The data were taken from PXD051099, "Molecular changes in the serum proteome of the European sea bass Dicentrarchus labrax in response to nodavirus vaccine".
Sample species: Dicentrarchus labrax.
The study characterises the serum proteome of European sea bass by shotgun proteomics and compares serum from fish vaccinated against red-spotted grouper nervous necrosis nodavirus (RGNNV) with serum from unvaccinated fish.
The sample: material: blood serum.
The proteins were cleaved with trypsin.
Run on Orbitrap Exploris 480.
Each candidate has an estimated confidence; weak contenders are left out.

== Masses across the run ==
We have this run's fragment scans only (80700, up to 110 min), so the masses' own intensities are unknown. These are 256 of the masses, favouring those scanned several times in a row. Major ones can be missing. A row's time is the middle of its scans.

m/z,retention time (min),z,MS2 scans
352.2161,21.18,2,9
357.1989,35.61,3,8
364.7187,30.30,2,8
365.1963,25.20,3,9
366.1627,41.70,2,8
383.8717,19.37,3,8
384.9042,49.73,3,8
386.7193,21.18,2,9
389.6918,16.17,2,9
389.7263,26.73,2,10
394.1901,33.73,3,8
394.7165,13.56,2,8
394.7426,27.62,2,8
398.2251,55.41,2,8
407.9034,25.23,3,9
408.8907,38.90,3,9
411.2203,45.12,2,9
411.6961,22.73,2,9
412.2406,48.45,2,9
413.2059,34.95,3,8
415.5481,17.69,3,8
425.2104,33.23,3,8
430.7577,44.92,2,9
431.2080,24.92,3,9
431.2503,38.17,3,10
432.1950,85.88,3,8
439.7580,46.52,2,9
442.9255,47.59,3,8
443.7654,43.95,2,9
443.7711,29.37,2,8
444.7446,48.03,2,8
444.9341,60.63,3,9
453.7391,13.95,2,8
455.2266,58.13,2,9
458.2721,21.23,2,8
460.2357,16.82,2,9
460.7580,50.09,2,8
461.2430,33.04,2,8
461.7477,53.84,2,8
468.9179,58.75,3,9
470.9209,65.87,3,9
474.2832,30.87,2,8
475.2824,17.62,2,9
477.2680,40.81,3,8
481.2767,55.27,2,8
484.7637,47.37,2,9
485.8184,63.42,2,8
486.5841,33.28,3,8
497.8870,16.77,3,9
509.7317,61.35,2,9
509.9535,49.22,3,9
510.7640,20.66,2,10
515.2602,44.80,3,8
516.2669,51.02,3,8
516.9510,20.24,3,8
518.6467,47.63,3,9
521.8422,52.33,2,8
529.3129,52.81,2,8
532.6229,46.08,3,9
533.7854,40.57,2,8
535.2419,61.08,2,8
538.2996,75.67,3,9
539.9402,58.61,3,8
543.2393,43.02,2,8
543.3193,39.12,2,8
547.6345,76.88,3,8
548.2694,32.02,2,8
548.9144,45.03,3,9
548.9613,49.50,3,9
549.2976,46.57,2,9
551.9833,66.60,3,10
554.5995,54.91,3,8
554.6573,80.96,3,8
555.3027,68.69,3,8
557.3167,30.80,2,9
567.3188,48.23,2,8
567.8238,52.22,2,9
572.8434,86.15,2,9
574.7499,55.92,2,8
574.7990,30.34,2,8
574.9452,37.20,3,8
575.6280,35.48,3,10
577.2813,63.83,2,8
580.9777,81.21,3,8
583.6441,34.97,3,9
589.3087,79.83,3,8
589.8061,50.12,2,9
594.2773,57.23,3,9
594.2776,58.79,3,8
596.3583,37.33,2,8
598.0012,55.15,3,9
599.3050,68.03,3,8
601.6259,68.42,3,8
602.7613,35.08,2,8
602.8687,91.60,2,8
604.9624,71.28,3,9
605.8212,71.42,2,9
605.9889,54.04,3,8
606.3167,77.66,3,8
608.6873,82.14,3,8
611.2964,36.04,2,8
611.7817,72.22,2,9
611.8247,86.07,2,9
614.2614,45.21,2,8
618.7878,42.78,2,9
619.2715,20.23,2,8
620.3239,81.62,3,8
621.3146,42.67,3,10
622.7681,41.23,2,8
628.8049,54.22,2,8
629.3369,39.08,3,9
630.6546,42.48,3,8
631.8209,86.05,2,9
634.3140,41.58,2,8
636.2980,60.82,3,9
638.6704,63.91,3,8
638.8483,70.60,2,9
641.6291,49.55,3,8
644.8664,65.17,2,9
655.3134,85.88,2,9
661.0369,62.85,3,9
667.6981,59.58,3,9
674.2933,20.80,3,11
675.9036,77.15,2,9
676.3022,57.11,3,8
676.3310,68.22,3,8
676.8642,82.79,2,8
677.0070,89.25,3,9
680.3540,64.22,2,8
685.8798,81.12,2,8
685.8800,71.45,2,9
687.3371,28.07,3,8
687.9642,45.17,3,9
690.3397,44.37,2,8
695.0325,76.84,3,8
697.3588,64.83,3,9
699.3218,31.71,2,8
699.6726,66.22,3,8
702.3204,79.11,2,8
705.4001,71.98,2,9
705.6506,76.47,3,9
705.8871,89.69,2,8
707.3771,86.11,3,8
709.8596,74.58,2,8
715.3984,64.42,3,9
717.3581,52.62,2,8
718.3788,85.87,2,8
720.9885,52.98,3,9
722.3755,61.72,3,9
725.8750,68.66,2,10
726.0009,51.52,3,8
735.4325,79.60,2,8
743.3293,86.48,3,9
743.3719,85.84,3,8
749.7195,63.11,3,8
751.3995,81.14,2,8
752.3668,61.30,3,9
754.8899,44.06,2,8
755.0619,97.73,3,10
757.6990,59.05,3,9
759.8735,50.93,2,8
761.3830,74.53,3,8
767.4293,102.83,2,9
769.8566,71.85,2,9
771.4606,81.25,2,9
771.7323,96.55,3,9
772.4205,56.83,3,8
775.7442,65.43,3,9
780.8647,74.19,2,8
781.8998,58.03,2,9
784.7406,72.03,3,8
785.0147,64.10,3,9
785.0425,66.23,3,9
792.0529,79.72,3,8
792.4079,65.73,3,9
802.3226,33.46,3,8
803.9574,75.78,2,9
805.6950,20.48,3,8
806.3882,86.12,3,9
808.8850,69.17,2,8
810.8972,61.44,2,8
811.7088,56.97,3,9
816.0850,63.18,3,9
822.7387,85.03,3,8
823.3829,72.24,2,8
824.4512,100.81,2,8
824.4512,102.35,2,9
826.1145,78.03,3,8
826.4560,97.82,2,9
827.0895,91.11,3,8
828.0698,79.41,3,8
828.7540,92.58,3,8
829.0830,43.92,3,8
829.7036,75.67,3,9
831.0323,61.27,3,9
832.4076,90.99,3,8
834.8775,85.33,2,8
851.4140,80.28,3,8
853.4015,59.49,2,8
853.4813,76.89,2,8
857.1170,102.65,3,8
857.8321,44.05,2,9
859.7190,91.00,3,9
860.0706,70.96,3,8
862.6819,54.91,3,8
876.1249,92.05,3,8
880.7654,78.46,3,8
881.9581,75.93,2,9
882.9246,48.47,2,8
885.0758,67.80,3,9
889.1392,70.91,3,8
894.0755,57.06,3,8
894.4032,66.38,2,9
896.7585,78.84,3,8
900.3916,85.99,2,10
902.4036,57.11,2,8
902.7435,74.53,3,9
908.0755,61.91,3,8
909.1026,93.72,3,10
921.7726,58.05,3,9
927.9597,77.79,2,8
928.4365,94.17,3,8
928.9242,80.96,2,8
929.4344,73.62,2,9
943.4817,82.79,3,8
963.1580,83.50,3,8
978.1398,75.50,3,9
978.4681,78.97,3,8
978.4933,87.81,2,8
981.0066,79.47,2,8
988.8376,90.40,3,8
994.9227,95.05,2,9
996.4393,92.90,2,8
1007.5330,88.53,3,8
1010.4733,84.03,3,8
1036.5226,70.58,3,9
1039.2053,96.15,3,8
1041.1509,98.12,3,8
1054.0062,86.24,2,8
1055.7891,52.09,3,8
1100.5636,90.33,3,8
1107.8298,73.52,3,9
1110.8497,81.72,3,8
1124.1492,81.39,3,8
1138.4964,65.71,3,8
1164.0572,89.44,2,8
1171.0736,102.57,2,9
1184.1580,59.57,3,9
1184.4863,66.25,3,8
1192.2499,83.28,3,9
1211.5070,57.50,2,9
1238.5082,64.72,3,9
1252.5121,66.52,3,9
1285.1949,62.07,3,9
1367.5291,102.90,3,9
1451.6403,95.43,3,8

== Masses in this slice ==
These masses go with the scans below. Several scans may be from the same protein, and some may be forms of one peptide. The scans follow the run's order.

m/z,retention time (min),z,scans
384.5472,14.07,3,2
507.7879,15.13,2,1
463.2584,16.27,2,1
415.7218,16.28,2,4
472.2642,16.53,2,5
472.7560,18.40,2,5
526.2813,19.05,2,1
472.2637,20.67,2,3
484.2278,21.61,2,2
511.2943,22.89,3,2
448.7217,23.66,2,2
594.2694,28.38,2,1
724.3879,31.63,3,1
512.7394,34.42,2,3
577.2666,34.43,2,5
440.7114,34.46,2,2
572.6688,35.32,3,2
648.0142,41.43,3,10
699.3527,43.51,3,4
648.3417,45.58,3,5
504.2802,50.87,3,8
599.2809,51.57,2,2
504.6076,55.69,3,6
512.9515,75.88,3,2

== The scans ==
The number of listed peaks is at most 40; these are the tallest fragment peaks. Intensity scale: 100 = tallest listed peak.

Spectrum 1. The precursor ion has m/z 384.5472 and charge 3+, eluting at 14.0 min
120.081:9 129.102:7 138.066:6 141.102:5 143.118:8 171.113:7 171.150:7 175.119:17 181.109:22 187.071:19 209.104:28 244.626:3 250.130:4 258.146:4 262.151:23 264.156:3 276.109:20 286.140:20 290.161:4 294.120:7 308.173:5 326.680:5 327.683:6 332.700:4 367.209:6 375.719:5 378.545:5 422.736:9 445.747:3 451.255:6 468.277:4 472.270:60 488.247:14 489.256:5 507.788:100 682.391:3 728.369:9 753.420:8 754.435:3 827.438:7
Identified fragments: {"143.118": "AV-CO internal", "171.113": "AV internal", "175.119": "y1", "181.109": "a2", "209.104": "b2", "244.626": "y4^2+", "262.151": "y2", "290.161": "b3-H2O", "308.173": "b3", "332.700": "b6^2+", "378.545": "parent-H2O^3+", "422.736": "y7^2+", "445.747": "b8^2+", "472.270": "y8^2+", "488.247": "y4", "507.788": "y9^2+", "728.369": "y6-NH3", "827.438": "y7-NH3"}
Peptide: HAVVTRPESR (firm)
Source protein: Serotransferrin (A0A8C4EEN9)

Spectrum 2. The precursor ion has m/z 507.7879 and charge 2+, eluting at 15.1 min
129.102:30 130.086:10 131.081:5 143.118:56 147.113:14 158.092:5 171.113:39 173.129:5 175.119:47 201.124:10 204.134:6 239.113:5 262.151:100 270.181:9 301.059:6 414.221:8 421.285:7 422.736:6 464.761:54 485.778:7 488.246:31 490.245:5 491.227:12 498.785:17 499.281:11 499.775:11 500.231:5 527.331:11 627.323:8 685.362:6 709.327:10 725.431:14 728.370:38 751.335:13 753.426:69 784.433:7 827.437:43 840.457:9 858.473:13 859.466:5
Compared with scan 1, this peptide measures about 137.06 Da lighter. Shared peaks include that scan's y1, y2, y4 and y7^2+. Moved by the same mass: that scan's b3 to 171.113 (b2 here).
Identified fragments: {"143.118": "a2", "158.092": "y1-NH3", "171.113": "b2", "173.129": "VT-CO internal", "175.119": "y1", "201.124": "VT internal", "262.151": "y2", "270.181": "b3", "414.221": "y7-NH3^2+", "422.736": "y7^2+", "488.246": "y4", "498.785": "parent-H2O^2+", "527.331": "b5", "627.323": "y5-NH3", "725.431": "a7", "728.370": "y6-NH3", "753.426": "b7", "827.437": "y7-NH3", "840.457": "b8"}
Peptide: AVVTRPESR (firm)
Source protein: Serotransferrin (A0A8C4EEN9)

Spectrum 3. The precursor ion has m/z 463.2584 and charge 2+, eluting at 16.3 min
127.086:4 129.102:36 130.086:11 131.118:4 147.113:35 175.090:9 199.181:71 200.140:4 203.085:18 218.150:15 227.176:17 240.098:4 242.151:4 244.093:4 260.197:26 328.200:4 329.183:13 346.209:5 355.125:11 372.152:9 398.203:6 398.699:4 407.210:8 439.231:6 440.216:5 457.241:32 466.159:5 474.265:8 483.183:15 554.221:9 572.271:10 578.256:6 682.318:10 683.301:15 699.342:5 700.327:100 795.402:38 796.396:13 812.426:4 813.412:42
Identified fragments: {"129.102": "y1-H2O", "130.086": "y1-NH3", "147.113": "y1", "199.181": "a2", "200.140": "y2-H2O", "218.150": "y2", "227.176": "b2", "242.151": "LQ internal", "328.200": "y3-H2O", "329.183": "y3-NH3", "346.209": "y3", "398.203": "y7-NH3^2+", "457.241": "y4-NH3", "474.265": "y4", "682.318": "y6-NH3", "699.342": "y6", "795.402": "y7-NH3", "812.426": "y7"}
Peptide: ILQD[-18.0106]QQAK (good)
Source protein: Serotransferrin (A0A8C4EEN9)

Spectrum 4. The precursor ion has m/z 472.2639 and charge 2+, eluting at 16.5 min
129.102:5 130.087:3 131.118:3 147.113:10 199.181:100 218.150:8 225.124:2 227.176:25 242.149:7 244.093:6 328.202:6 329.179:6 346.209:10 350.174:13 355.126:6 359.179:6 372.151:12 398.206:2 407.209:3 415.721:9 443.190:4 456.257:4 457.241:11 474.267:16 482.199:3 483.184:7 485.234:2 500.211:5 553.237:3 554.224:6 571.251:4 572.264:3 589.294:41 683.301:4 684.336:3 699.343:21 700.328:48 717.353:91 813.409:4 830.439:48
Compared with scan 3, the neutral mass is about 18.01 Da heavier. Recurring here: scan 3's b2, y1, y2, y3 and y4. Moved by the same mass: scan 3's y6 to 717.353, y7 to 830.439.
Identified fragments: {"129.102": "y1-H2O", "130.087": "y1-NH3", "147.113": "y1", "199.181": "a2", "218.150": "y2", "227.176": "b2", "242.149": "LQ internal", "244.093": "QD internal", "329.179": "y3-NH3", "346.209": "y3", "350.174": "y6-H2O^2+", "359.179": "y6^2+", "372.151": "QDQ internal", "407.209": "y7-NH3^2+", "415.721": "y7^2+", "443.190": "DQQA internal", "456.257": "y4-H2O", "457.241": "y4-NH3", "474.267": "y4", "485.234": "LQDQ internal", "500.211": "QDQQ internal", "572.264": "y5-NH3", "589.294": "y5", "699.343": "y6-H2O", "700.328": "y6-NH3", "717.353": "y6", "813.409": "y7-NH3", "830.439": "y7"}
Peptide: ILQDQQAK (firm)
Source protein: Serotransferrin (A0A8C4EEN9)

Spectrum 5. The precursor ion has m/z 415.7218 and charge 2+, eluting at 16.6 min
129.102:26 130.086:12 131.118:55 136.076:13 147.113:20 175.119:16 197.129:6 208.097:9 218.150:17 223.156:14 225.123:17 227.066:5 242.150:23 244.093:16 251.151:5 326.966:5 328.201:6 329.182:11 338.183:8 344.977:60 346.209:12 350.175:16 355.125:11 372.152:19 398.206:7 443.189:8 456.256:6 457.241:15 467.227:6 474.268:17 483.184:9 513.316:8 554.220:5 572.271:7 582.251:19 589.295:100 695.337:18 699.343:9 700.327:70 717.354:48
Against scan 4, the neutral mass is about 113.08 Da lighter. The peaks in common include scan 4's y1, y2, y3, y4, y5 and y6.
Identified fragments: {"129.102": "y1-H2O", "130.086": "y1-NH3", "147.113": "y1", "218.150": "y2", "225.123": "b2-NH3", "242.150": "b2", "244.093": "QD internal", "329.182": "a3", "346.209": "y3", "350.175": "y6-H2O^2+", "372.152": "QDQ internal", "443.189": "DQQA internal", "456.256": "y4-H2O", "457.241": "y4-NH3", "467.227": "b4-H2O", "474.268": "y4", "572.271": "y5-NH3", "589.295": "y5", "699.343": "y6-H2O", "700.327": "y6-NH3", "717.354": "y6"}
Peptide: LQDQQAK (firm)
Source protein: Serotransferrin (A0A8C4EEN9)

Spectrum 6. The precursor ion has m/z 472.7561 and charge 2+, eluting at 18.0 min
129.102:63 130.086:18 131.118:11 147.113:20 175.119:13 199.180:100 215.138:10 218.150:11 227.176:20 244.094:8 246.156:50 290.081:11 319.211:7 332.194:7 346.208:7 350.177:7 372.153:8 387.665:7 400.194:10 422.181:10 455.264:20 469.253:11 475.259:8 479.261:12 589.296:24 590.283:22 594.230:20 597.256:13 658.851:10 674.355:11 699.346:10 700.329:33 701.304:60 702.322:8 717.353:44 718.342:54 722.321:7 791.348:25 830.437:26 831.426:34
Compared with scan 4, this peptide measures about 0.98 Da heavier. Shared peaks include that scan's b2, y1, y2 and y3. Shifted by that mass: scan 4's y4 to 475.259, y5 to 590.283, y6 to 718.342, y7 to 831.426.
Identified fragments: {"129.102": "y1-H2O", "130.086": "y1-NH3", "147.113": "y1", "199.180": "a2", "218.150": "y2", "227.176": "b2", "244.094": "QD internal", "346.208": "y3", "475.259": "y4", "590.283": "y5", "700.329": "y6-H2O", "701.304": "y6-NH3", "718.342": "y6", "831.426": "y7"}
Peptide: ILQDQ[+0.9840]QAK (good); else ILQDQQ[+0.9840]AK (speculative)
The peaks do not settle the modification site.
Source protein: Serotransferrin (A0A8C4EEN9)

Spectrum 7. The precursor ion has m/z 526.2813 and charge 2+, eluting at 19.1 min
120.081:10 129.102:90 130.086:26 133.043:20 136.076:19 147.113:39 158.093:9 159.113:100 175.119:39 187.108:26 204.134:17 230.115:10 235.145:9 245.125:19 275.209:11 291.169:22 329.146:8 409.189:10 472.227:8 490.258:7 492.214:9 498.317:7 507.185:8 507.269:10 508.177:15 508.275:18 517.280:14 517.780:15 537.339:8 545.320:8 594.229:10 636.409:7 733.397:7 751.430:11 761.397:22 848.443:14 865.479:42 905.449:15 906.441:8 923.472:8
Identified fragments: {"120.081": "imm(F)", "129.102": "y1-H2O", "130.086": "y1-NH3", "147.113": "y1", "187.108": "y2-NH3", "204.134": "y2", "291.169": "y3", "517.280": "parent-H2O^2+", "517.780": "parent-H2O^2+ M+1", "545.320": "b4", "733.397": "a6", "761.397": "b6", "905.449": "b8"}
Peptide: RLFQSESGK (firm)
Source protein: Serotransferrin (A0A8C4EEN9)

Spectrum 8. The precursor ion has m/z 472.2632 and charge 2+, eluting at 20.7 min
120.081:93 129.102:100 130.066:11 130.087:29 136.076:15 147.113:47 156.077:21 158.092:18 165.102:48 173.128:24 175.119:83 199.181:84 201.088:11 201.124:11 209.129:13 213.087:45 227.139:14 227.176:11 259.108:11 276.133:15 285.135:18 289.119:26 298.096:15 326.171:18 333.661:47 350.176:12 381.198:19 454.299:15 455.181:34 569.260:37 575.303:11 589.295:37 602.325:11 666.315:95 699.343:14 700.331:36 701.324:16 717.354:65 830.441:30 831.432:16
Same precursor as scan 4, but 4 min later. Recurring here: that scan's b2, y1, y5, y6 and y7.
Identified fragments: {"129.102": "y1-H2O", "130.087": "y1-NH3", "147.113": "y1", "199.181": "a2", "201.124": "y2-NH3", "227.176": "b2", "350.176": "y6-H2O^2+", "589.295": "y5", "699.343": "y6-H2O", "700.331": "y6-NH3", "717.354": "y6", "830.441": "y7"}
Peptide: ILQDQQAK (firm)
Source protein: Serotransferrin (A0A8C4EEN9)

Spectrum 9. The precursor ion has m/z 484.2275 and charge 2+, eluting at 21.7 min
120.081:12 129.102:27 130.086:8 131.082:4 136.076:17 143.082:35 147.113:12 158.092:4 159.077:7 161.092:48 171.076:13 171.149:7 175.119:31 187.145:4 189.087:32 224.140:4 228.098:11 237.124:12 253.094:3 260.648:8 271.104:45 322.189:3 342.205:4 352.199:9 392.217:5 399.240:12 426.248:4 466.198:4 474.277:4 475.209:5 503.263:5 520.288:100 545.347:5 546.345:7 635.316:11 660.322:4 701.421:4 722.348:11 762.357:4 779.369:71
Identified fragments: {"120.081": "imm(F)", "131.082": "TG-CO internal", "158.092": "y1-NH3", "159.077": "TG internal", "161.092": "a2", "171.076": "b2-H2O", "175.119": "y1", "189.087": "b2", "228.098": "b3-H2O", "260.648": "y4^2+", "322.189": "y2", "503.263": "y4-NH3", "520.288": "y4", "635.316": "y5", "722.348": "y6", "779.369": "y7"}
Peptide: STGSDPTFR (firm)
Source protein: Serotransferrin (A0A8C4EEN9)

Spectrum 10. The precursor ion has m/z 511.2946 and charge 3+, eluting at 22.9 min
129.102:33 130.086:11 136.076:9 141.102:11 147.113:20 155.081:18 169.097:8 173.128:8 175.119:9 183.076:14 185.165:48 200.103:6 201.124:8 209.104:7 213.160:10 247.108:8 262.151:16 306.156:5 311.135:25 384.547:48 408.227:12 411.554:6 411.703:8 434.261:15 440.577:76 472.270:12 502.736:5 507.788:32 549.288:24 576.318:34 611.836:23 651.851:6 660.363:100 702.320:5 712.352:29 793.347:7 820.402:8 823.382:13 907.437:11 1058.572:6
Against scan 1, this peptide measures about 380.24 Da heavier. The peaks in common include scan 1's y1, y2, y8^2+ and y9^2+.
Identified fragments: {"175.119": "y1", "185.165": "a2", "213.160": "b2", "262.151": "y2", "306.156": "PAH internal", "408.227": "y11^3+", "440.577": "y12^3+", "472.270": "y8^2+", "507.788": "y9^2+", "576.318": "y10^2+", "611.836": "y11^2+", "651.851": "y12-NH3^2+", "660.363": "y12^2+"}
Peptide: LVPAHAVVTRPESR (firm)
Source protein: Serotransferrin (A0A8C4EEN9)

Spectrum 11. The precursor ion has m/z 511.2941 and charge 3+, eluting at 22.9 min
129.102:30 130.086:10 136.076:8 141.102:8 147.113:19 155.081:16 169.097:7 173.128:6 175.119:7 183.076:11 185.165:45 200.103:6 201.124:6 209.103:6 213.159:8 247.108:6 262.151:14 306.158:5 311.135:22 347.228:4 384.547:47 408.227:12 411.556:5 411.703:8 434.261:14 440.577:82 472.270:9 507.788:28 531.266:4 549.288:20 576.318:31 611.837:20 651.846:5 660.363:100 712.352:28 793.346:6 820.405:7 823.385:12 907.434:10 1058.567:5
Same precursor as scan 10 and at about the same time. The peaks in common include that scan's y2, y8^2+, y9^2+, y10^2+, y11^2+, y11^3+, y12^2+ and y12^3+.
Identified fragments: {"175.119": "y1", "185.165": "a2", "213.159": "b2", "262.151": "y2", "306.158": "PAH internal", "408.227": "y11^3+", "440.577": "y12^3+", "472.270": "y8^2+", "507.788": "y9^2+", "576.318": "y10^2+", "611.837": "y11^2+", "651.846": "y12-NH3^2+", "660.363": "y12^2+"}
Peptide: LVPAHAVVTRPESR (firm)
Source protein: Serotransferrin (A0A8C4EEN9)

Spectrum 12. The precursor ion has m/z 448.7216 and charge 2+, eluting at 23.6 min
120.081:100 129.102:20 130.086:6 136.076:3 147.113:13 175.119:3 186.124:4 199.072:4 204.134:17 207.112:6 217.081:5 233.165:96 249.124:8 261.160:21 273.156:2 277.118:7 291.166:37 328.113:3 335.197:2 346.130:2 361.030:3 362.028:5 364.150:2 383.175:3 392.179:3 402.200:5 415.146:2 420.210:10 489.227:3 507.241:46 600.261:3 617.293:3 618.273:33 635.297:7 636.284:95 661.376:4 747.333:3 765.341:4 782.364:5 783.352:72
Compared with scan 7, the neutral mass is about 155.12 Da lighter. Recurring here: scan 7's y1, y2 and y3.
Identified fragments: {"120.081": "imm(F)", "129.102": "y1-H2O", "130.086": "y1-NH3", "147.113": "y1", "186.124": "y2-H2O", "199.072": "Q[+0.9840]S-H2O internal", "204.134": "y2", "217.081": "Q[+0.9840]S internal", "233.165": "a2", "249.124": "FQ[+0.9840]-CO internal", "261.160": "b2", "273.156": "y3-H2O", "277.118": "FQ[+0.9840] internal", "291.166": "y3", "364.150": "FQ[+0.9840]S internal", "383.175": "y7-H2O^2+", "392.179": "y7^2+", "402.200": "y4-H2O", "420.210": "y4", "489.227": "y5-H2O", "507.241": "y5", "618.273": "y6-H2O", "636.284": "y6", "765.341": "y7-H2O", "783.352": "y7"}
Peptide: LFQ[+0.9840]SESGK (firm)
Source protein: Serotransferrin (A0A8C4EEN9)

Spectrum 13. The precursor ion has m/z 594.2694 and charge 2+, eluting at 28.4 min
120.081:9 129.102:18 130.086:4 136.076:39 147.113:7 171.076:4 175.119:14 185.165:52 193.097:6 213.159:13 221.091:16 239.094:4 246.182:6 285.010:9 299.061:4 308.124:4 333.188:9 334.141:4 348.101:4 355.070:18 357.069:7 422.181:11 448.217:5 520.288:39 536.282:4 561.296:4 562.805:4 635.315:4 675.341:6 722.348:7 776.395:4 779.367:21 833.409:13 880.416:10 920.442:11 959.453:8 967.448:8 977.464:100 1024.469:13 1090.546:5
Identified fragments: none made
Peptide: no peptide assigned

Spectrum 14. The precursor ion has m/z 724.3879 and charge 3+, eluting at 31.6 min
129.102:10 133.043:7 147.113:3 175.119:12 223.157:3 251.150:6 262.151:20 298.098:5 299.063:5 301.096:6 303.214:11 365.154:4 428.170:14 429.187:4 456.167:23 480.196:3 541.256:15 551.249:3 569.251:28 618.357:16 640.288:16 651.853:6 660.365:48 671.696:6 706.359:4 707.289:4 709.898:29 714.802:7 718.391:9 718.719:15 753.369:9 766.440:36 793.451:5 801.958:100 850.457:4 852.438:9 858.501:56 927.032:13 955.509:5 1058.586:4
Relative to scan 10, the neutral mass is about 639.28 Da heavier. Shared peaks include that scan's y1, y2 and y12^2+. Shifted by that mass: scan 10's b2 to 852.438 (b8 here).
Identified fragments: {"133.043": "imm(C(cam))", "175.119": "y1", "223.157": "HL-CO internal", "251.150": "HL internal", "262.151": "y2", "298.098": "C[+57.0215]H internal", "301.096": "b3-H2O", "428.170": "a4", "456.167": "b4", "541.256": "a5", "569.251": "b5", "618.357": "y17^3+", "640.288": "b6", "651.853": "y12-NH3^2+", "660.365": "y12^2+", "671.696": "y18^3+", "709.898": "y13^2+", "718.391": "parent-H2O^3+", "718.719": "parent-NH3^3+", "753.369": "b7", "766.440": "y14^2+", "793.451": "y15-NH3^2+", "801.958": "y15^2+", "852.438": "b8", "858.501": "y16^2+", "927.032": "y17^2+", "955.509": "b18^2+"}
Peptide: ASC[+57.0215]HLALVPAHAVVTRPESR (good)
Source protein: Serotransferrin (A0A8C4EEN9)

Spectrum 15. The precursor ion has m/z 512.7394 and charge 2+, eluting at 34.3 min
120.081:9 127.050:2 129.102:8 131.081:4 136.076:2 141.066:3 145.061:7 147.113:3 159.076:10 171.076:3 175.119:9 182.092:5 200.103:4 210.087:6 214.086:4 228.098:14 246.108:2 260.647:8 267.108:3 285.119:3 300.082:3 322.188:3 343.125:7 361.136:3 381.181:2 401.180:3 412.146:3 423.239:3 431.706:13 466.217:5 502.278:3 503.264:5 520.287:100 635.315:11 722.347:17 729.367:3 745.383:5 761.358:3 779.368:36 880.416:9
Compared with scan 9, this peptide measures about 57.02 Da heavier. Shared peaks include that scan's y1, y2, y4, y5, y6 and y7. Moved by the same mass: scan 9's b2 to 246.108 (b3 here).
Identified fragments: {"120.081": "imm(F)", "127.050": "b2-H2O", "131.081": "TG-CO internal", "141.066": "TG-H2O internal", "145.061": "b2", "159.076": "TG internal", "175.119": "y1", "228.098": "b3-H2O", "246.108": "b3", "285.119": "b4-H2O", "322.188": "y2", "361.136": "TGSD internal", "381.181": "y7-H2O^2+", "423.239": "y3", "431.706": "y8-H2O^2+", "502.278": "y4-H2O", "503.264": "y4-NH3", "520.287": "y4", "635.315": "y5", "722.347": "y6", "761.358": "y7-H2O", "779.368": "y7", "880.416": "y8"}
Peptide: GSTGSDPTFR (firm)
Source protein: Serotransferrin (A0A8C4EEN9)

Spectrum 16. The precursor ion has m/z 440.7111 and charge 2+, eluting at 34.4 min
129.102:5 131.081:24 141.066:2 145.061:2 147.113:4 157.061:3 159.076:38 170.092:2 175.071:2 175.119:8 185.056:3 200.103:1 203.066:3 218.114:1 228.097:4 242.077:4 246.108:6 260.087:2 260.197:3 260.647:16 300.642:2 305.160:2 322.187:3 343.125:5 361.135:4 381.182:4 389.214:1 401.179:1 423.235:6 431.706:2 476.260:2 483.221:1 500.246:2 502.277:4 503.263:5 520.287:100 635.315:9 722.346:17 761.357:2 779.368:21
Relative to scan 9, this peptide measures about 87.03 Da lighter. Recurring here: that scan's y1, y2, y4, y4^2+, y5, y6 and y7.
Identified fragments: {"131.081": "a2", "141.066": "b2-H2O", "145.061": "GS internal", "159.076": "b2", "175.071": "SD-CO internal", "175.119": "y1", "185.056": "SD-H2O internal", "203.066": "SD internal", "218.114": "a3", "228.097": "b3-H2O", "242.077": "GSD-H2O internal", "246.108": "b3", "260.087": "GSD internal", "260.647": "y4^2+", "305.160": "y2-NH3", "322.187": "y2", "343.125": "b4-H2O", "361.135": "b4", "381.182": "y7-H2O^2+", "423.235": "y3", "431.706": "parent-H2O^2+", "502.277": "y4-H2O", "503.263": "y4-NH3", "520.287": "y4", "635.315": "y5", "722.346": "y6", "761.357": "y7-H2O", "779.368": "y7"}
Peptide: TGSDPTFR (firm)
Source protein: Serotransferrin (A0A8C4EEN9)

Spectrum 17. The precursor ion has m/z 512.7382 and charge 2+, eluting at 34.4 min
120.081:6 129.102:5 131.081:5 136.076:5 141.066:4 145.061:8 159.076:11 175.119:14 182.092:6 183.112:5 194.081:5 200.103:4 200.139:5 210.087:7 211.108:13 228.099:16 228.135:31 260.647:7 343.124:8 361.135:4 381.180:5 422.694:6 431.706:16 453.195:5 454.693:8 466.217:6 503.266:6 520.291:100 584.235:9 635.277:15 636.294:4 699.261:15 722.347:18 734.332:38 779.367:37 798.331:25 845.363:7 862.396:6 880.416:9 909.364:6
Same precursor as scan 15 and at about the same time. Recurring here: that scan's b2, y1, y4, y6, y7 and y8.
Identified fragments: {"120.081": "imm(F)", "131.081": "TG-CO internal", "141.066": "TG-H2O internal", "145.061": "b2", "159.076": "TG internal", "175.119": "y1", "228.099": "b3-H2O", "361.135": "TGSD internal", "381.180": "y7-H2O^2+", "431.706": "y8-H2O^2+", "503.266": "y4-NH3", "520.291": "y4", "584.235": "b7-H2O", "722.347": "y6", "779.367": "y7", "880.416": "y8"}
Peptide: GSTGSDPTFR (firm)
Source protein: Serotransferrin (A0A8C4EEN9)

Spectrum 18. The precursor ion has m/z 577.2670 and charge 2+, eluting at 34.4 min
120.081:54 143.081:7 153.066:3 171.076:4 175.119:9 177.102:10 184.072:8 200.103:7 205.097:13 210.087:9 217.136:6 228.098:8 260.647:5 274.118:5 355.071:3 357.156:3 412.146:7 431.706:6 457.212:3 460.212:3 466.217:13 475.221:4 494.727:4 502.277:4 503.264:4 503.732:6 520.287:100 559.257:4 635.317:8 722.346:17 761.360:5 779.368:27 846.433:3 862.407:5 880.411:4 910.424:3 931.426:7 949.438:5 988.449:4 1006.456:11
Relative to scan 15, the neutral mass is about 129.06 Da heavier. Recurring here: that scan's y1, y4, y5, y6 and y7.
Identified fragments: {"120.081": "imm(F)", "143.081": "ST[-18.0106]-CO internal", "153.066": "ST[-18.0106]-H2O internal", "171.076": "ST[-18.0106] internal", "175.119": "y1", "177.102": "a2", "205.097": "b2", "210.087": "GST[-18.0106]-H2O internal", "228.098": "GST[-18.0106] internal", "274.118": "b3-H2O", "357.156": "b4-H2O", "431.706": "y8^2+", "466.217": "y9-H2O^2+", "475.221": "y9^2+", "494.727": "y10-H2O^2+", "502.277": "y4-H2O", "503.264": "y4-NH3", "503.732": "y10^2+", "520.287": "y4", "635.317": "y5", "722.346": "y6", "761.360": "y7-H2O", "779.368": "y7", "862.407": "y8", "931.426": "y9-H2O", "949.438": "y9", "988.449": "y10-H2O", "1006.456": "y10"}
Peptide: FGST[-18.0106]GSDPTFR (fair); else FGS[-18.0106]TGSDPTFR (speculative)
The peaks do not settle the modification site.
Source protein: Serotransferrin (A0A8C4EEN9)

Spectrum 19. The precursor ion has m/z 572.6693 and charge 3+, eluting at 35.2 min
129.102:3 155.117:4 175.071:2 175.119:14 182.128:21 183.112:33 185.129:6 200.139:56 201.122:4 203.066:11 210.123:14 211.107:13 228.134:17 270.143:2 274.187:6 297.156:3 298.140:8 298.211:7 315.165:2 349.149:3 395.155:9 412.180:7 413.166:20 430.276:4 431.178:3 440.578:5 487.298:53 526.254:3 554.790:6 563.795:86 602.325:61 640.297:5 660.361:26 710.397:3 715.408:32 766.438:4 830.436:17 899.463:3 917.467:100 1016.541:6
Identified fragments: {"175.119": "y1", "185.129": "b2", "298.211": "b3", "660.361": "y12^2+", "766.438": "y14^2+"}
Peptide: LALVPAHAVVTRPESR (tentative)
Source protein: Serotransferrin (A0A8C4EEN9), if the peptide is right

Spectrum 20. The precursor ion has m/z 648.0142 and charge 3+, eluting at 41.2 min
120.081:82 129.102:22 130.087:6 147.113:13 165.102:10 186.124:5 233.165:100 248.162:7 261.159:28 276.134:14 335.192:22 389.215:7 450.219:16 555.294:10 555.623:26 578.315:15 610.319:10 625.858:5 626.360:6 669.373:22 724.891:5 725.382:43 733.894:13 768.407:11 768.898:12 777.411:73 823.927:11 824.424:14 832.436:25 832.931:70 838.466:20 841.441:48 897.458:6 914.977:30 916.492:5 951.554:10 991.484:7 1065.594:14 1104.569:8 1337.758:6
Relative to scan 12, the neutral mass is about 1045.59 Da heavier. The peaks in common include scan 12's b2 and y1. Moved by the same mass, divided by the ion's charge: scan 12's y7^2+ to 914.977 (y16^2+ here).
Identified fragments: {"120.081": "imm(F)", "129.102": "y1-H2O", "130.087": "y1-NH3", "147.113": "y1", "186.124": "GK internal", "233.165": "a2", "248.162": "y2", "261.159": "b2", "276.134": "FQ internal", "335.192": "y3", "389.215": "b3", "450.219": "y4", "578.315": "y5", "610.319": "y16^3+", "625.858": "y11^2+", "626.360": "y11^2+ M+1", "669.373": "y12^2+", "724.891": "y13-H2O^2+", "725.382": "y6", "733.894": "y13^2+", "768.407": "y14-H2O^2+", "768.898": "y14-NH3^2+", "777.411": "y14^2+", "832.436": "y15-H2O^2+", "832.931": "y15-NH3^2+", "838.466": "y7", "841.441": "y15^2+", "914.977": "y16^2+", "951.554": "y8", "991.484": "b9", "1065.594": "y9", "1104.569": "b10"}
Peptide: LFQSESGKNLLFKDSTK (firm)
Source protein: Serotransferrin (A0A8C4EEN9)

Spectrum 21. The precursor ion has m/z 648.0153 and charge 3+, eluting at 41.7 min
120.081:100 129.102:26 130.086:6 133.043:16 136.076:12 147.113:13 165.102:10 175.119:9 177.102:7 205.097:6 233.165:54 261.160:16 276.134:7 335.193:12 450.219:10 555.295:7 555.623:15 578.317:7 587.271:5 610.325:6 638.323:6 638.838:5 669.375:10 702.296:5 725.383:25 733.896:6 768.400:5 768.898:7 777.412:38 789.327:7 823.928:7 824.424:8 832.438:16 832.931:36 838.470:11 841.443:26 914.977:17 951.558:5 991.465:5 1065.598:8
The same precursor as scan 20. The peaks in common include scan 20's y7, y8, y9, y12^2+, y13^2+, y14^2+, y15^2+ and y16^2+.
Identified fragments: {"120.081": "imm(F)", "129.102": "y1-H2O", "130.086": "y1-NH3", "147.113": "y1", "233.165": "a2", "261.160": "b2", "276.134": "FQ internal", "335.193": "y3", "450.219": "y4", "578.317": "y5", "669.375": "y12^2+", "725.383": "y6", "733.896": "y13^2+", "768.898": "y14-NH3^2+", "777.412": "y14^2+", "832.438": "y15-H2O^2+", "832.931": "y15-NH3^2+", "838.470": "y7", "841.443": "y15^2+", "914.977": "y16^2+", "951.558": "y8", "1065.598": "y9"}
Peptide: LFQSESGKNLLFKDSTK (firm)
Source protein: Serotransferrin (A0A8C4EEN9)

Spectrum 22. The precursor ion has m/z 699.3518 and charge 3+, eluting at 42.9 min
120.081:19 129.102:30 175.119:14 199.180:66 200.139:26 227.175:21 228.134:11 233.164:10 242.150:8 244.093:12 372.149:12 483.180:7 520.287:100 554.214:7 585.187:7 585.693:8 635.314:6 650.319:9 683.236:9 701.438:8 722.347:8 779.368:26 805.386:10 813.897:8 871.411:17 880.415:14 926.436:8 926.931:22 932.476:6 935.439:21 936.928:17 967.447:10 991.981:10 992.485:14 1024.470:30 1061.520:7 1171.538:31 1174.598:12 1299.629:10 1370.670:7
Compared with scan 15, the neutral mass is about 1071.57 Da heavier. Recurring here: that scan's y1, y4, y5, y6, y7 and y8.
Identified fragments: {"120.081": "imm(F)", "175.119": "y1", "199.180": "a2", "200.139": "AK internal", "227.175": "b2", "242.150": "LQ internal", "244.093": "QD internal", "372.149": "QDQ internal", "520.287": "y4", "635.314": "y5", "650.319": "y12^2+", "722.347": "y6", "779.368": "y7", "805.386": "y15-NH3^2+", "813.897": "y15^2+", "871.411": "y16^2+", "880.415": "y8", "926.436": "y17-H2O^2+", "926.931": "y17-NH3^2+", "935.439": "y17^2+", "967.447": "y9", "991.981": "y18^2+", "992.485": "y18^2+ M+1", "1024.470": "y10", "1171.538": "y11", "1299.629": "y12", "1370.670": "y13"}
Peptide: ILQDQQAKFGSTGSDPTFR (firm)
Source protein: Serotransferrin (A0A8C4EEN9)

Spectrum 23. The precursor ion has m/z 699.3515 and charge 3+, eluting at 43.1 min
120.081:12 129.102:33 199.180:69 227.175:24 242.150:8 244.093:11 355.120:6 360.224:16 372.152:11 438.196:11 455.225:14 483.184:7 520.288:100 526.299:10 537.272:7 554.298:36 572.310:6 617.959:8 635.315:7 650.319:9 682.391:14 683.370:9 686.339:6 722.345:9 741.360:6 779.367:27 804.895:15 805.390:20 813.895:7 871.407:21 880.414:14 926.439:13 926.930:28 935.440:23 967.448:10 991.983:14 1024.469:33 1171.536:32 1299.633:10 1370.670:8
Same precursor as scan 22 and at about the same time. The peaks in common include that scan's y11, y12, y12^2+, y13, y15^2+, y16^2+, y17^2+ and y18^2+.
Identified fragments: {"120.081": "imm(F)", "199.180": "a2", "227.175": "b2", "242.150": "LQ internal", "244.093": "QD internal", "372.152": "QDQ internal", "520.288": "y4", "635.315": "y5", "650.319": "y12^2+", "722.345": "y6", "741.360": "y14-NH3^2+", "779.367": "y7", "804.895": "y15-H2O^2+", "805.390": "y15-NH3^2+", "813.895": "y15^2+", "871.407": "y16^2+", "880.414": "y8", "926.439": "y17-H2O^2+", "926.930": "y17-NH3^2+", "935.440": "y17^2+", "967.448": "y9", "991.983": "y18^2+", "1024.469": "y10", "1171.536": "y11", "1299.633": "y12", "1370.670": "y13"}
Peptide: ILQDQQAKFGSTGSDPTFR (firm)
Source protein: Serotransferrin (A0A8C4EEN9)

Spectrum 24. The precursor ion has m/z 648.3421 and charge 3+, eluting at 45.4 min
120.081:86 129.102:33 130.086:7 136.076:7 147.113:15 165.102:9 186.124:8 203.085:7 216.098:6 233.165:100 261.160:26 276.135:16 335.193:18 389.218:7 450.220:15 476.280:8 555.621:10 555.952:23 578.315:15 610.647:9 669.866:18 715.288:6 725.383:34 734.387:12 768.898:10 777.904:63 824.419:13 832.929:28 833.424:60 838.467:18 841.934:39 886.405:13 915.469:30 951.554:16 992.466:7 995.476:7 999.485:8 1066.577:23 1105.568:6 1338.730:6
Compared with scan 21, this peptide measures about 0.98 Da heavier. The peaks in common include that scan's b2, y1, y3, y4, y5, y6, y7 and y8. Shifted by that mass, divided by the ion's charge: that scan's y9 to 1066.577, y12^2+ to 669.866, y13^2+ to 734.387, y14^2+ to 777.904, y15^2+ to 841.934.
Identified fragments: {"120.081": "imm(F)", "129.102": "y1-H2O", "130.086": "y1-NH3", "147.113": "y1", "186.124": "GK internal", "216.098": "QS internal", "233.165": "a2", "261.160": "b2", "276.135": "FQ internal", "335.193": "y3", "389.218": "b3", "450.220": "y4", "476.280": "y8^2+", "578.315": "y5", "610.647": "y16^3+", "669.866": "y12^2+", "725.383": "y6", "734.387": "y13^2+", "768.898": "y14-H2O^2+", "777.904": "y14^2+", "832.929": "y15-H2O^2+", "833.424": "y15-NH3^2+", "838.467": "y7", "841.934": "y15^2+", "915.469": "y16^2+", "951.554": "y8", "992.466": "b9", "1066.577": "y9", "1338.730": "y12"}
Peptide: LFQSESGKN[+0.9840]LLFKDSTK (firm)
Source protein: Serotransferrin (A0A8C4EEN9)

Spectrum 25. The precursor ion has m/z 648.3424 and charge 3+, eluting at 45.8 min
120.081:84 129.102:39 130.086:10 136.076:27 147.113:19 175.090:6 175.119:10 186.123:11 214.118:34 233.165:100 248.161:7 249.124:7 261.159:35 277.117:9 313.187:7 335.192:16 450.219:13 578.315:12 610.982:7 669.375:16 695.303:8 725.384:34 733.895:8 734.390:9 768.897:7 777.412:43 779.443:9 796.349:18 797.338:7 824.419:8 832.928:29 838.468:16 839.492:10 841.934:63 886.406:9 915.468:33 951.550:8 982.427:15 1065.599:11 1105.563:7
Same precursor as scan 24 and at about the same time. A modification may sit on another residue here, which would move the fragments between the two sites. Recurring here: scan 24's y3, y4, y5, y6, y7, y8, y15^2+ and y16^2+.
Identified fragments: {"120.081": "imm(F)", "129.102": "y1-H2O", "130.086": "y1-NH3", "147.113": "y1", "186.123": "GK internal", "233.165": "a2", "248.161": "y2", "249.124": "FQ[+0.9840]-CO internal", "261.159": "b2", "277.117": "FQ[+0.9840] internal", "335.192": "y3", "450.219": "y4", "578.315": "y5", "669.375": "y12^2+", "725.384": "y6", "733.895": "y13^2+", "768.897": "y14-NH3^2+", "777.412": "y14^2+", "832.928": "y15-H2O^2+", "838.468": "y7", "841.934": "y15^2+", "915.468": "y16^2+", "951.550": "y8", "1065.599": "y9"}
Peptide: LFQ[+0.9840]SESGKNLLFKDSTK (firm)
Source protein: Serotransferrin (A0A8C4EEN9)

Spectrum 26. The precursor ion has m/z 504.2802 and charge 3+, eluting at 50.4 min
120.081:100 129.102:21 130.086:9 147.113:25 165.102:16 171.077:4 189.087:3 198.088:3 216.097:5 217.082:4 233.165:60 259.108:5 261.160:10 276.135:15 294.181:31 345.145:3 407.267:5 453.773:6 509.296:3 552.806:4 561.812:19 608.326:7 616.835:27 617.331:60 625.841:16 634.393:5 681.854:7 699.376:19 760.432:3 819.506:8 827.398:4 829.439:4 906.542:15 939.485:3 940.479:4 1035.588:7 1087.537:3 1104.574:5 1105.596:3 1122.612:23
Relative to scan 20, the neutral mass is about 431.20 Da lighter. The peaks in common include scan 20's b2, b10 and y1. Shifted by that mass, divided by the ion's charge: that scan's y6 to 294.181 (y2 here), y7 to 407.267 (y3 here), y9 to 634.393 (y5 here), y12^2+ to 453.773 (y8^2+ here), y14^2+ to 561.812 (y10^2+ here).
Identified fragments: {"120.081": "imm(F)", "129.102": "y1-H2O", "130.086": "y1-NH3", "147.113": "y1", "189.087": "SE-CO internal", "198.088": "QS-H2O internal", "216.097": "QS internal", "217.082": "SE internal", "233.165": "a2", "261.160": "b2", "276.135": "FQ internal", "294.181": "y2", "407.267": "y3", "453.773": "y8^2+", "552.806": "y10-H2O^2+", "561.812": "y10^2+", "616.835": "y11-H2O^2+", "617.331": "y11-NH3^2+", "625.841": "y11^2+", "634.393": "y5", "699.376": "y12^2+", "819.506": "y7", "906.542": "y8", "1035.588": "y9", "1087.537": "b10-NH3", "1104.574": "b10", "1105.596": "y10-NH3", "1122.612": "y10"}
Peptide: LFQSESGKNLLFK (firm)
Source protein: Serotransferrin (A0A8C4EEN9)

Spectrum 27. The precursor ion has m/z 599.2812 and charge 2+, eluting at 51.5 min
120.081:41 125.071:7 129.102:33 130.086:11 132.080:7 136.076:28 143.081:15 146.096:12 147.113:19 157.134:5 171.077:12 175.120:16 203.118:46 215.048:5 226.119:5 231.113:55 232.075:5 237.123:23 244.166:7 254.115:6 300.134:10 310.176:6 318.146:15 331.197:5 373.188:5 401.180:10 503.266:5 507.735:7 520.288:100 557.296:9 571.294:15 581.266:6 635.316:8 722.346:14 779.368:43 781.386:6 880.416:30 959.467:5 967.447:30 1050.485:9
Relative to scan 15, the neutral mass is about 173.08 Da heavier. Shared peaks include scan 15's y1, y4, y5, y6, y7 and y8. Shifted by that mass: scan 15's b2 to 318.146 (b3 here).
Identified fragments: {"120.081": "imm(F)", "146.096": "a1", "175.120": "y1", "203.118": "a2", "231.113": "b2", "300.134": "b3-H2O", "318.146": "b3", "401.180": "b4-H2O", "503.266": "y4-NH3", "520.288": "y4", "635.316": "y5", "722.346": "y6", "779.368": "y7", "880.416": "y8", "967.447": "y9"}
Peptide: [+26.0157]-FGSTGSDPTFR (tentative)
Source protein: Serotransferrin (A0A8C4EEN9), if the peptide is right

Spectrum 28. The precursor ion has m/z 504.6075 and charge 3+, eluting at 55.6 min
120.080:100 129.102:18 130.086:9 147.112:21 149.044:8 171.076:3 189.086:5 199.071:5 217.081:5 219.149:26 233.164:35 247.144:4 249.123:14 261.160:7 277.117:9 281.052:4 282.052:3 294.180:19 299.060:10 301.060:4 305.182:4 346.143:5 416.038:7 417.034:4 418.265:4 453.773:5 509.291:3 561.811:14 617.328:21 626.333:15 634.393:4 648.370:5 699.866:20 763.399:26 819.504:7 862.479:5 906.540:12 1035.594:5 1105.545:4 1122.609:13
Compared with scan 26, the neutral mass is about 0.98 Da heavier. The peaks in common include that scan's y1, y2, y5, y7, y8, y8^2+, y10 and y10^2+. Moved by the same mass, divided by the ion's charge: that scan's b10 to 1105.545, y11^2+ to 626.333, y12^2+ to 699.866.
Identified fragments: {"120.080": "imm(F)", "129.102": "y1-H2O", "130.086": "y1-NH3", "147.112": "y1", "189.086": "Q[+0.9840]S-CO internal", "199.071": "Q[+0.9840]S-H2O internal", "217.081": "Q[+0.9840]S internal", "233.164": "a2", "249.123": "FQ[+0.9840]-CO internal", "261.160": "b2", "277.117": "FQ[+0.9840] internal", "294.180": "y2", "453.773": "y8^2+", "509.291": "y9-H2O^2+", "561.811": "y10^2+", "617.328": "y11-H2O^2+", "626.333": "y11^2+", "634.393": "y5", "699.866": "y12^2+", "819.504": "y7", "906.540": "y8", "1105.545": "b10", "1122.609": "y10"}
Peptide: LFQ[+0.9840]SESGKNLLFK (firm)
Source protein: Serotransferrin (A0A8C4EEN9)

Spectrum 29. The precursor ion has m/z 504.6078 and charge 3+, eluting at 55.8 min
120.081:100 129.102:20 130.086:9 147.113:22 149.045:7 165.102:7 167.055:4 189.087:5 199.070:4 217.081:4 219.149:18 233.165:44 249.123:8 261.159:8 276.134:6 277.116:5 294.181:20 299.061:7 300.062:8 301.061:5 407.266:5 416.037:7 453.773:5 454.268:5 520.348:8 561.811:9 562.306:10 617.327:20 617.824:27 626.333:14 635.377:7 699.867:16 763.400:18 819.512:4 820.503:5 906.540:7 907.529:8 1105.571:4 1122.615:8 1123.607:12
Same precursor as scan 28 and at about the same time. A modification may sit on another residue here, which would move the fragments between the two sites. The peaks in common include that scan's b2, y1, y2, y11^2+ and y12^2+.
Identified fragments: {"120.081": "imm(F)", "129.102": "y1-H2O", "130.086": "y1-NH3", "147.113": "y1", "189.087": "SE-CO internal", "199.070": "SE-H2O internal", "217.081": "SE internal", "233.165": "a2", "261.159": "b2", "276.134": "FQ internal", "294.181": "y2", "407.266": "y3", "454.268": "y8^2+", "520.348": "y4", "562.306": "y10^2+", "617.327": "y11-H2O^2+", "617.824": "y11-NH3^2+", "626.333": "y11^2+", "635.377": "y5", "699.867": "y12^2+", "820.503": "y7", "907.529": "y8", "1105.571": "b10", "1123.607": "y10"}
Peptide: LFQSESGKN[+0.9840]LLFK (fair); else LFQ[+0.9840]SESGKNLLFK (speculative)
The peaks do not settle the modification site.
Source protein: Serotransferrin (A0A8C4EEN9)

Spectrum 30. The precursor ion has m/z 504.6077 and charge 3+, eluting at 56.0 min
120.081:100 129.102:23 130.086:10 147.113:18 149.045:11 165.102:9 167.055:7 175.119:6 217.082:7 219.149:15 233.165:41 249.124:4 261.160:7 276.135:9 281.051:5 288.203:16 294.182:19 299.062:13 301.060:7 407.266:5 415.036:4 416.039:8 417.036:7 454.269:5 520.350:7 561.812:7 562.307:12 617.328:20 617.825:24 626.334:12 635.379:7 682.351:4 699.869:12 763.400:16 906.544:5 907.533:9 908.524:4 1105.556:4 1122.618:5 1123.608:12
Same precursor as scan 28 and at about the same time. A modification may sit on another residue here, which would move the fragments between the two sites. Recurring here: that scan's b2, b10, y1, y2, y11^2+ and y12^2+.
Identified fragments: {"120.081": "imm(F)", "129.102": "y1-H2O", "130.086": "y1-NH3", "147.113": "y1", "217.082": "SE internal", "233.165": "a2", "261.160": "b2", "276.135": "FQ internal", "294.182": "y2", "407.266": "y3", "454.269": "y8^2+", "520.350": "y4", "562.307": "y10^2+", "617.328": "y11-H2O^2+", "617.825": "y11-NH3^2+", "626.334": "y11^2+", "635.379": "y5", "699.869": "y12^2+", "907.533": "y8", "1105.556": "b10", "1123.608": "y10"}
Peptide: LFQSESGKN[+0.9840]LLFK (firm)
Source protein: Serotransferrin (A0A8C4EEN9)

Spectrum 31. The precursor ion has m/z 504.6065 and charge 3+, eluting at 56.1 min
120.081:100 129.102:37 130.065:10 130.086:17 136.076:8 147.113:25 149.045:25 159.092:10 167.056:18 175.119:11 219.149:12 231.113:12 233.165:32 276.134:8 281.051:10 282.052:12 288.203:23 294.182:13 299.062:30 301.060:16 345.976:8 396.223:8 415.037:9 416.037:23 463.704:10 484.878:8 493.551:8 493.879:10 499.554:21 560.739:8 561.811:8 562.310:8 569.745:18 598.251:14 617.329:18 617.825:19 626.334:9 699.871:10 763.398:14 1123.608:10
Same precursor as scan 28. A modification may sit on another residue here, which would move the fragments between the two sites. Recurring here: that scan's y1, y2, y11^2+ and y12^2+.
Identified fragments: {"120.081": "imm(F)", "129.102": "y1-H2O", "130.086": "y1-NH3", "147.113": "y1", "233.165": "a2", "294.182": "y2", "562.310": "y10^2+", "617.329": "y11-H2O^2+", "617.825": "y11-NH3^2+", "626.334": "y11^2+", "699.871": "y12^2+", "1123.608": "y10"}
Peptide: LFQSESGKN[+0.9840]LLFK (tentative); else LFQ[+0.9840]SESGKNLLFK (speculative)
The peaks do not settle the modification site.
Source protein: Serotransferrin (A0A8C4EEN9), if the peptide is right

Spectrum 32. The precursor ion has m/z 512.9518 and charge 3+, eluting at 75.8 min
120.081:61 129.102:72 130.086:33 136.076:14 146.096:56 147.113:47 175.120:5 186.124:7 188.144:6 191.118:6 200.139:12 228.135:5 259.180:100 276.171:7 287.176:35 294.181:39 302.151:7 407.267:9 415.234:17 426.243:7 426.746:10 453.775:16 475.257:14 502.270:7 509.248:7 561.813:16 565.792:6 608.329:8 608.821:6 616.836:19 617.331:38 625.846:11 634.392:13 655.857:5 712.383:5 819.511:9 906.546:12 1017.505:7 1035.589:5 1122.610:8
Compared with scan 26, this peptide measures about 26.01 Da heavier. Recurring here: that scan's y5, y7, y8, y8^2+, y9, y10, y10^2+ and y11^2+. Shifted by that mass: that scan's b2 to 287.176.
Identified fragments: {"120.081": "imm(F)", "129.102": "y1-H2O", "130.086": "y1-NH3", "147.113": "y1", "186.124": "GK internal", "200.139": "NL-CO internal", "228.135": "NL internal", "259.180": "a2", "276.171": "y2-H2O", "287.176": "b2", "294.181": "y2", "407.267": "y3", "415.234": "b3", "453.775": "y8^2+", "502.270": "b4", "509.248": "b9^2+", "561.813": "y10^2+", "565.792": "b10^2+", "616.836": "y11-H2O^2+", "617.331": "y11-NH3^2+", "625.846": "y11^2+", "634.392": "y5", "819.511": "y7", "906.546": "y8", "1017.505": "b9", "1035.589": "y9", "1122.610": "y10"}
Peptide: [+26.0157]-LFQSESGKNLLFK (fair)
Source protein: Serotransferrin (A0A8C4EEN9), if the peptide is right

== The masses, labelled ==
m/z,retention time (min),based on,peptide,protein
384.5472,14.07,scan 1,HAVVTRPESR,Serotransferrin (A0A8C4EEN9)
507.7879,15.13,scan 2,AVVTRPESR,Serotransferrin (A0A8C4EEN9)
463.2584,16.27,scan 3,ILQD[-18.0106]QQAK,Serotransferrin (A0A8C4EEN9)
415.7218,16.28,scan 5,LQDQQAK,Serotransferrin (A0A8C4EEN9)
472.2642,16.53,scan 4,ILQDQQAK,Serotransferrin (A0A8C4EEN9)
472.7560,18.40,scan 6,ILQDQ[+0.9840]QAK (site uncertain),Serotransferrin (A0A8C4EEN9)
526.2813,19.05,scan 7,RLFQSESGK,Serotransferrin (A0A8C4EEN9)
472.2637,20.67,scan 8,ILQDQQAK,Serotransferrin (A0A8C4EEN9)
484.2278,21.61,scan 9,STGSDPTFR,Serotransferrin (A0A8C4EEN9)
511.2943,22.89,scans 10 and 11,LVPAHAVVTRPESR,Serotransferrin (A0A8C4EEN9)
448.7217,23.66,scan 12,LFQ[+0.9840]SESGK,Serotransferrin (A0A8C4EEN9)
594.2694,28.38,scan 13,unlabelled,-
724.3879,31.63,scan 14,ASC[+57.0215]HLALVPAHAVVTRPESR,Serotransferrin (A0A8C4EEN9)
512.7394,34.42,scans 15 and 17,GSTGSDPTFR,Serotransferrin (A0A8C4EEN9)
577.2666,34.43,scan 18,FGST[-18.0106]GSDPTFR (site uncertain),Serotransferrin (A0A8C4EEN9)
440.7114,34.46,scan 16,TGSDPTFR,Serotransferrin (A0A8C4EEN9)
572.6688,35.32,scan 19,LALVPAHAVVTRPESR (only a guess),"Serotransferrin (A0A8C4EEN9), if the peptide is right"
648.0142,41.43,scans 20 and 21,LFQSESGKNLLFKDSTK,Serotransferrin (A0A8C4EEN9)
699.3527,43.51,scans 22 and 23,ILQDQQAKFGSTGSDPTFR,Serotransferrin (A0A8C4EEN9)
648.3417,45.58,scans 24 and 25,LFQSESGKN[+0.9840]LLFKDSTK,Serotransferrin (A0A8C4EEN9)
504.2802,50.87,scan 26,LFQSESGKNLLFK,Serotransferrin (A0A8C4EEN9)
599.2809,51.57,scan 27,[+26.0157]-FGSTGSDPTFR (uncertain),"Serotransferrin (A0A8C4EEN9), if the peptide is right"
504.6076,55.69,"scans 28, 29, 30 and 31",LFQ[+0.9840]SESGKNLLFK,Serotransferrin (A0A8C4EEN9)
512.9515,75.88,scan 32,[+26.0157]-LFQSESGKNLLFK (uncertain),"Serotransferrin (A0A8C4EEN9), if the peptide is right"

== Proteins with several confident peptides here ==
- Scans 1, 2, 3, 4, 5, 6, 7, 8, 9, 10, 11, 12, 14, 15, 16, 17, 18, 20, 21, 22, 23, 24, 25, 26, 28, 29 and 30: 15 peptides of Serotransferrin (A0A8C4EEN9). These scans cover residues 576-595 and 601-636 of its 685 residues. Scans 19, 27, 31 and 32 may belong here too.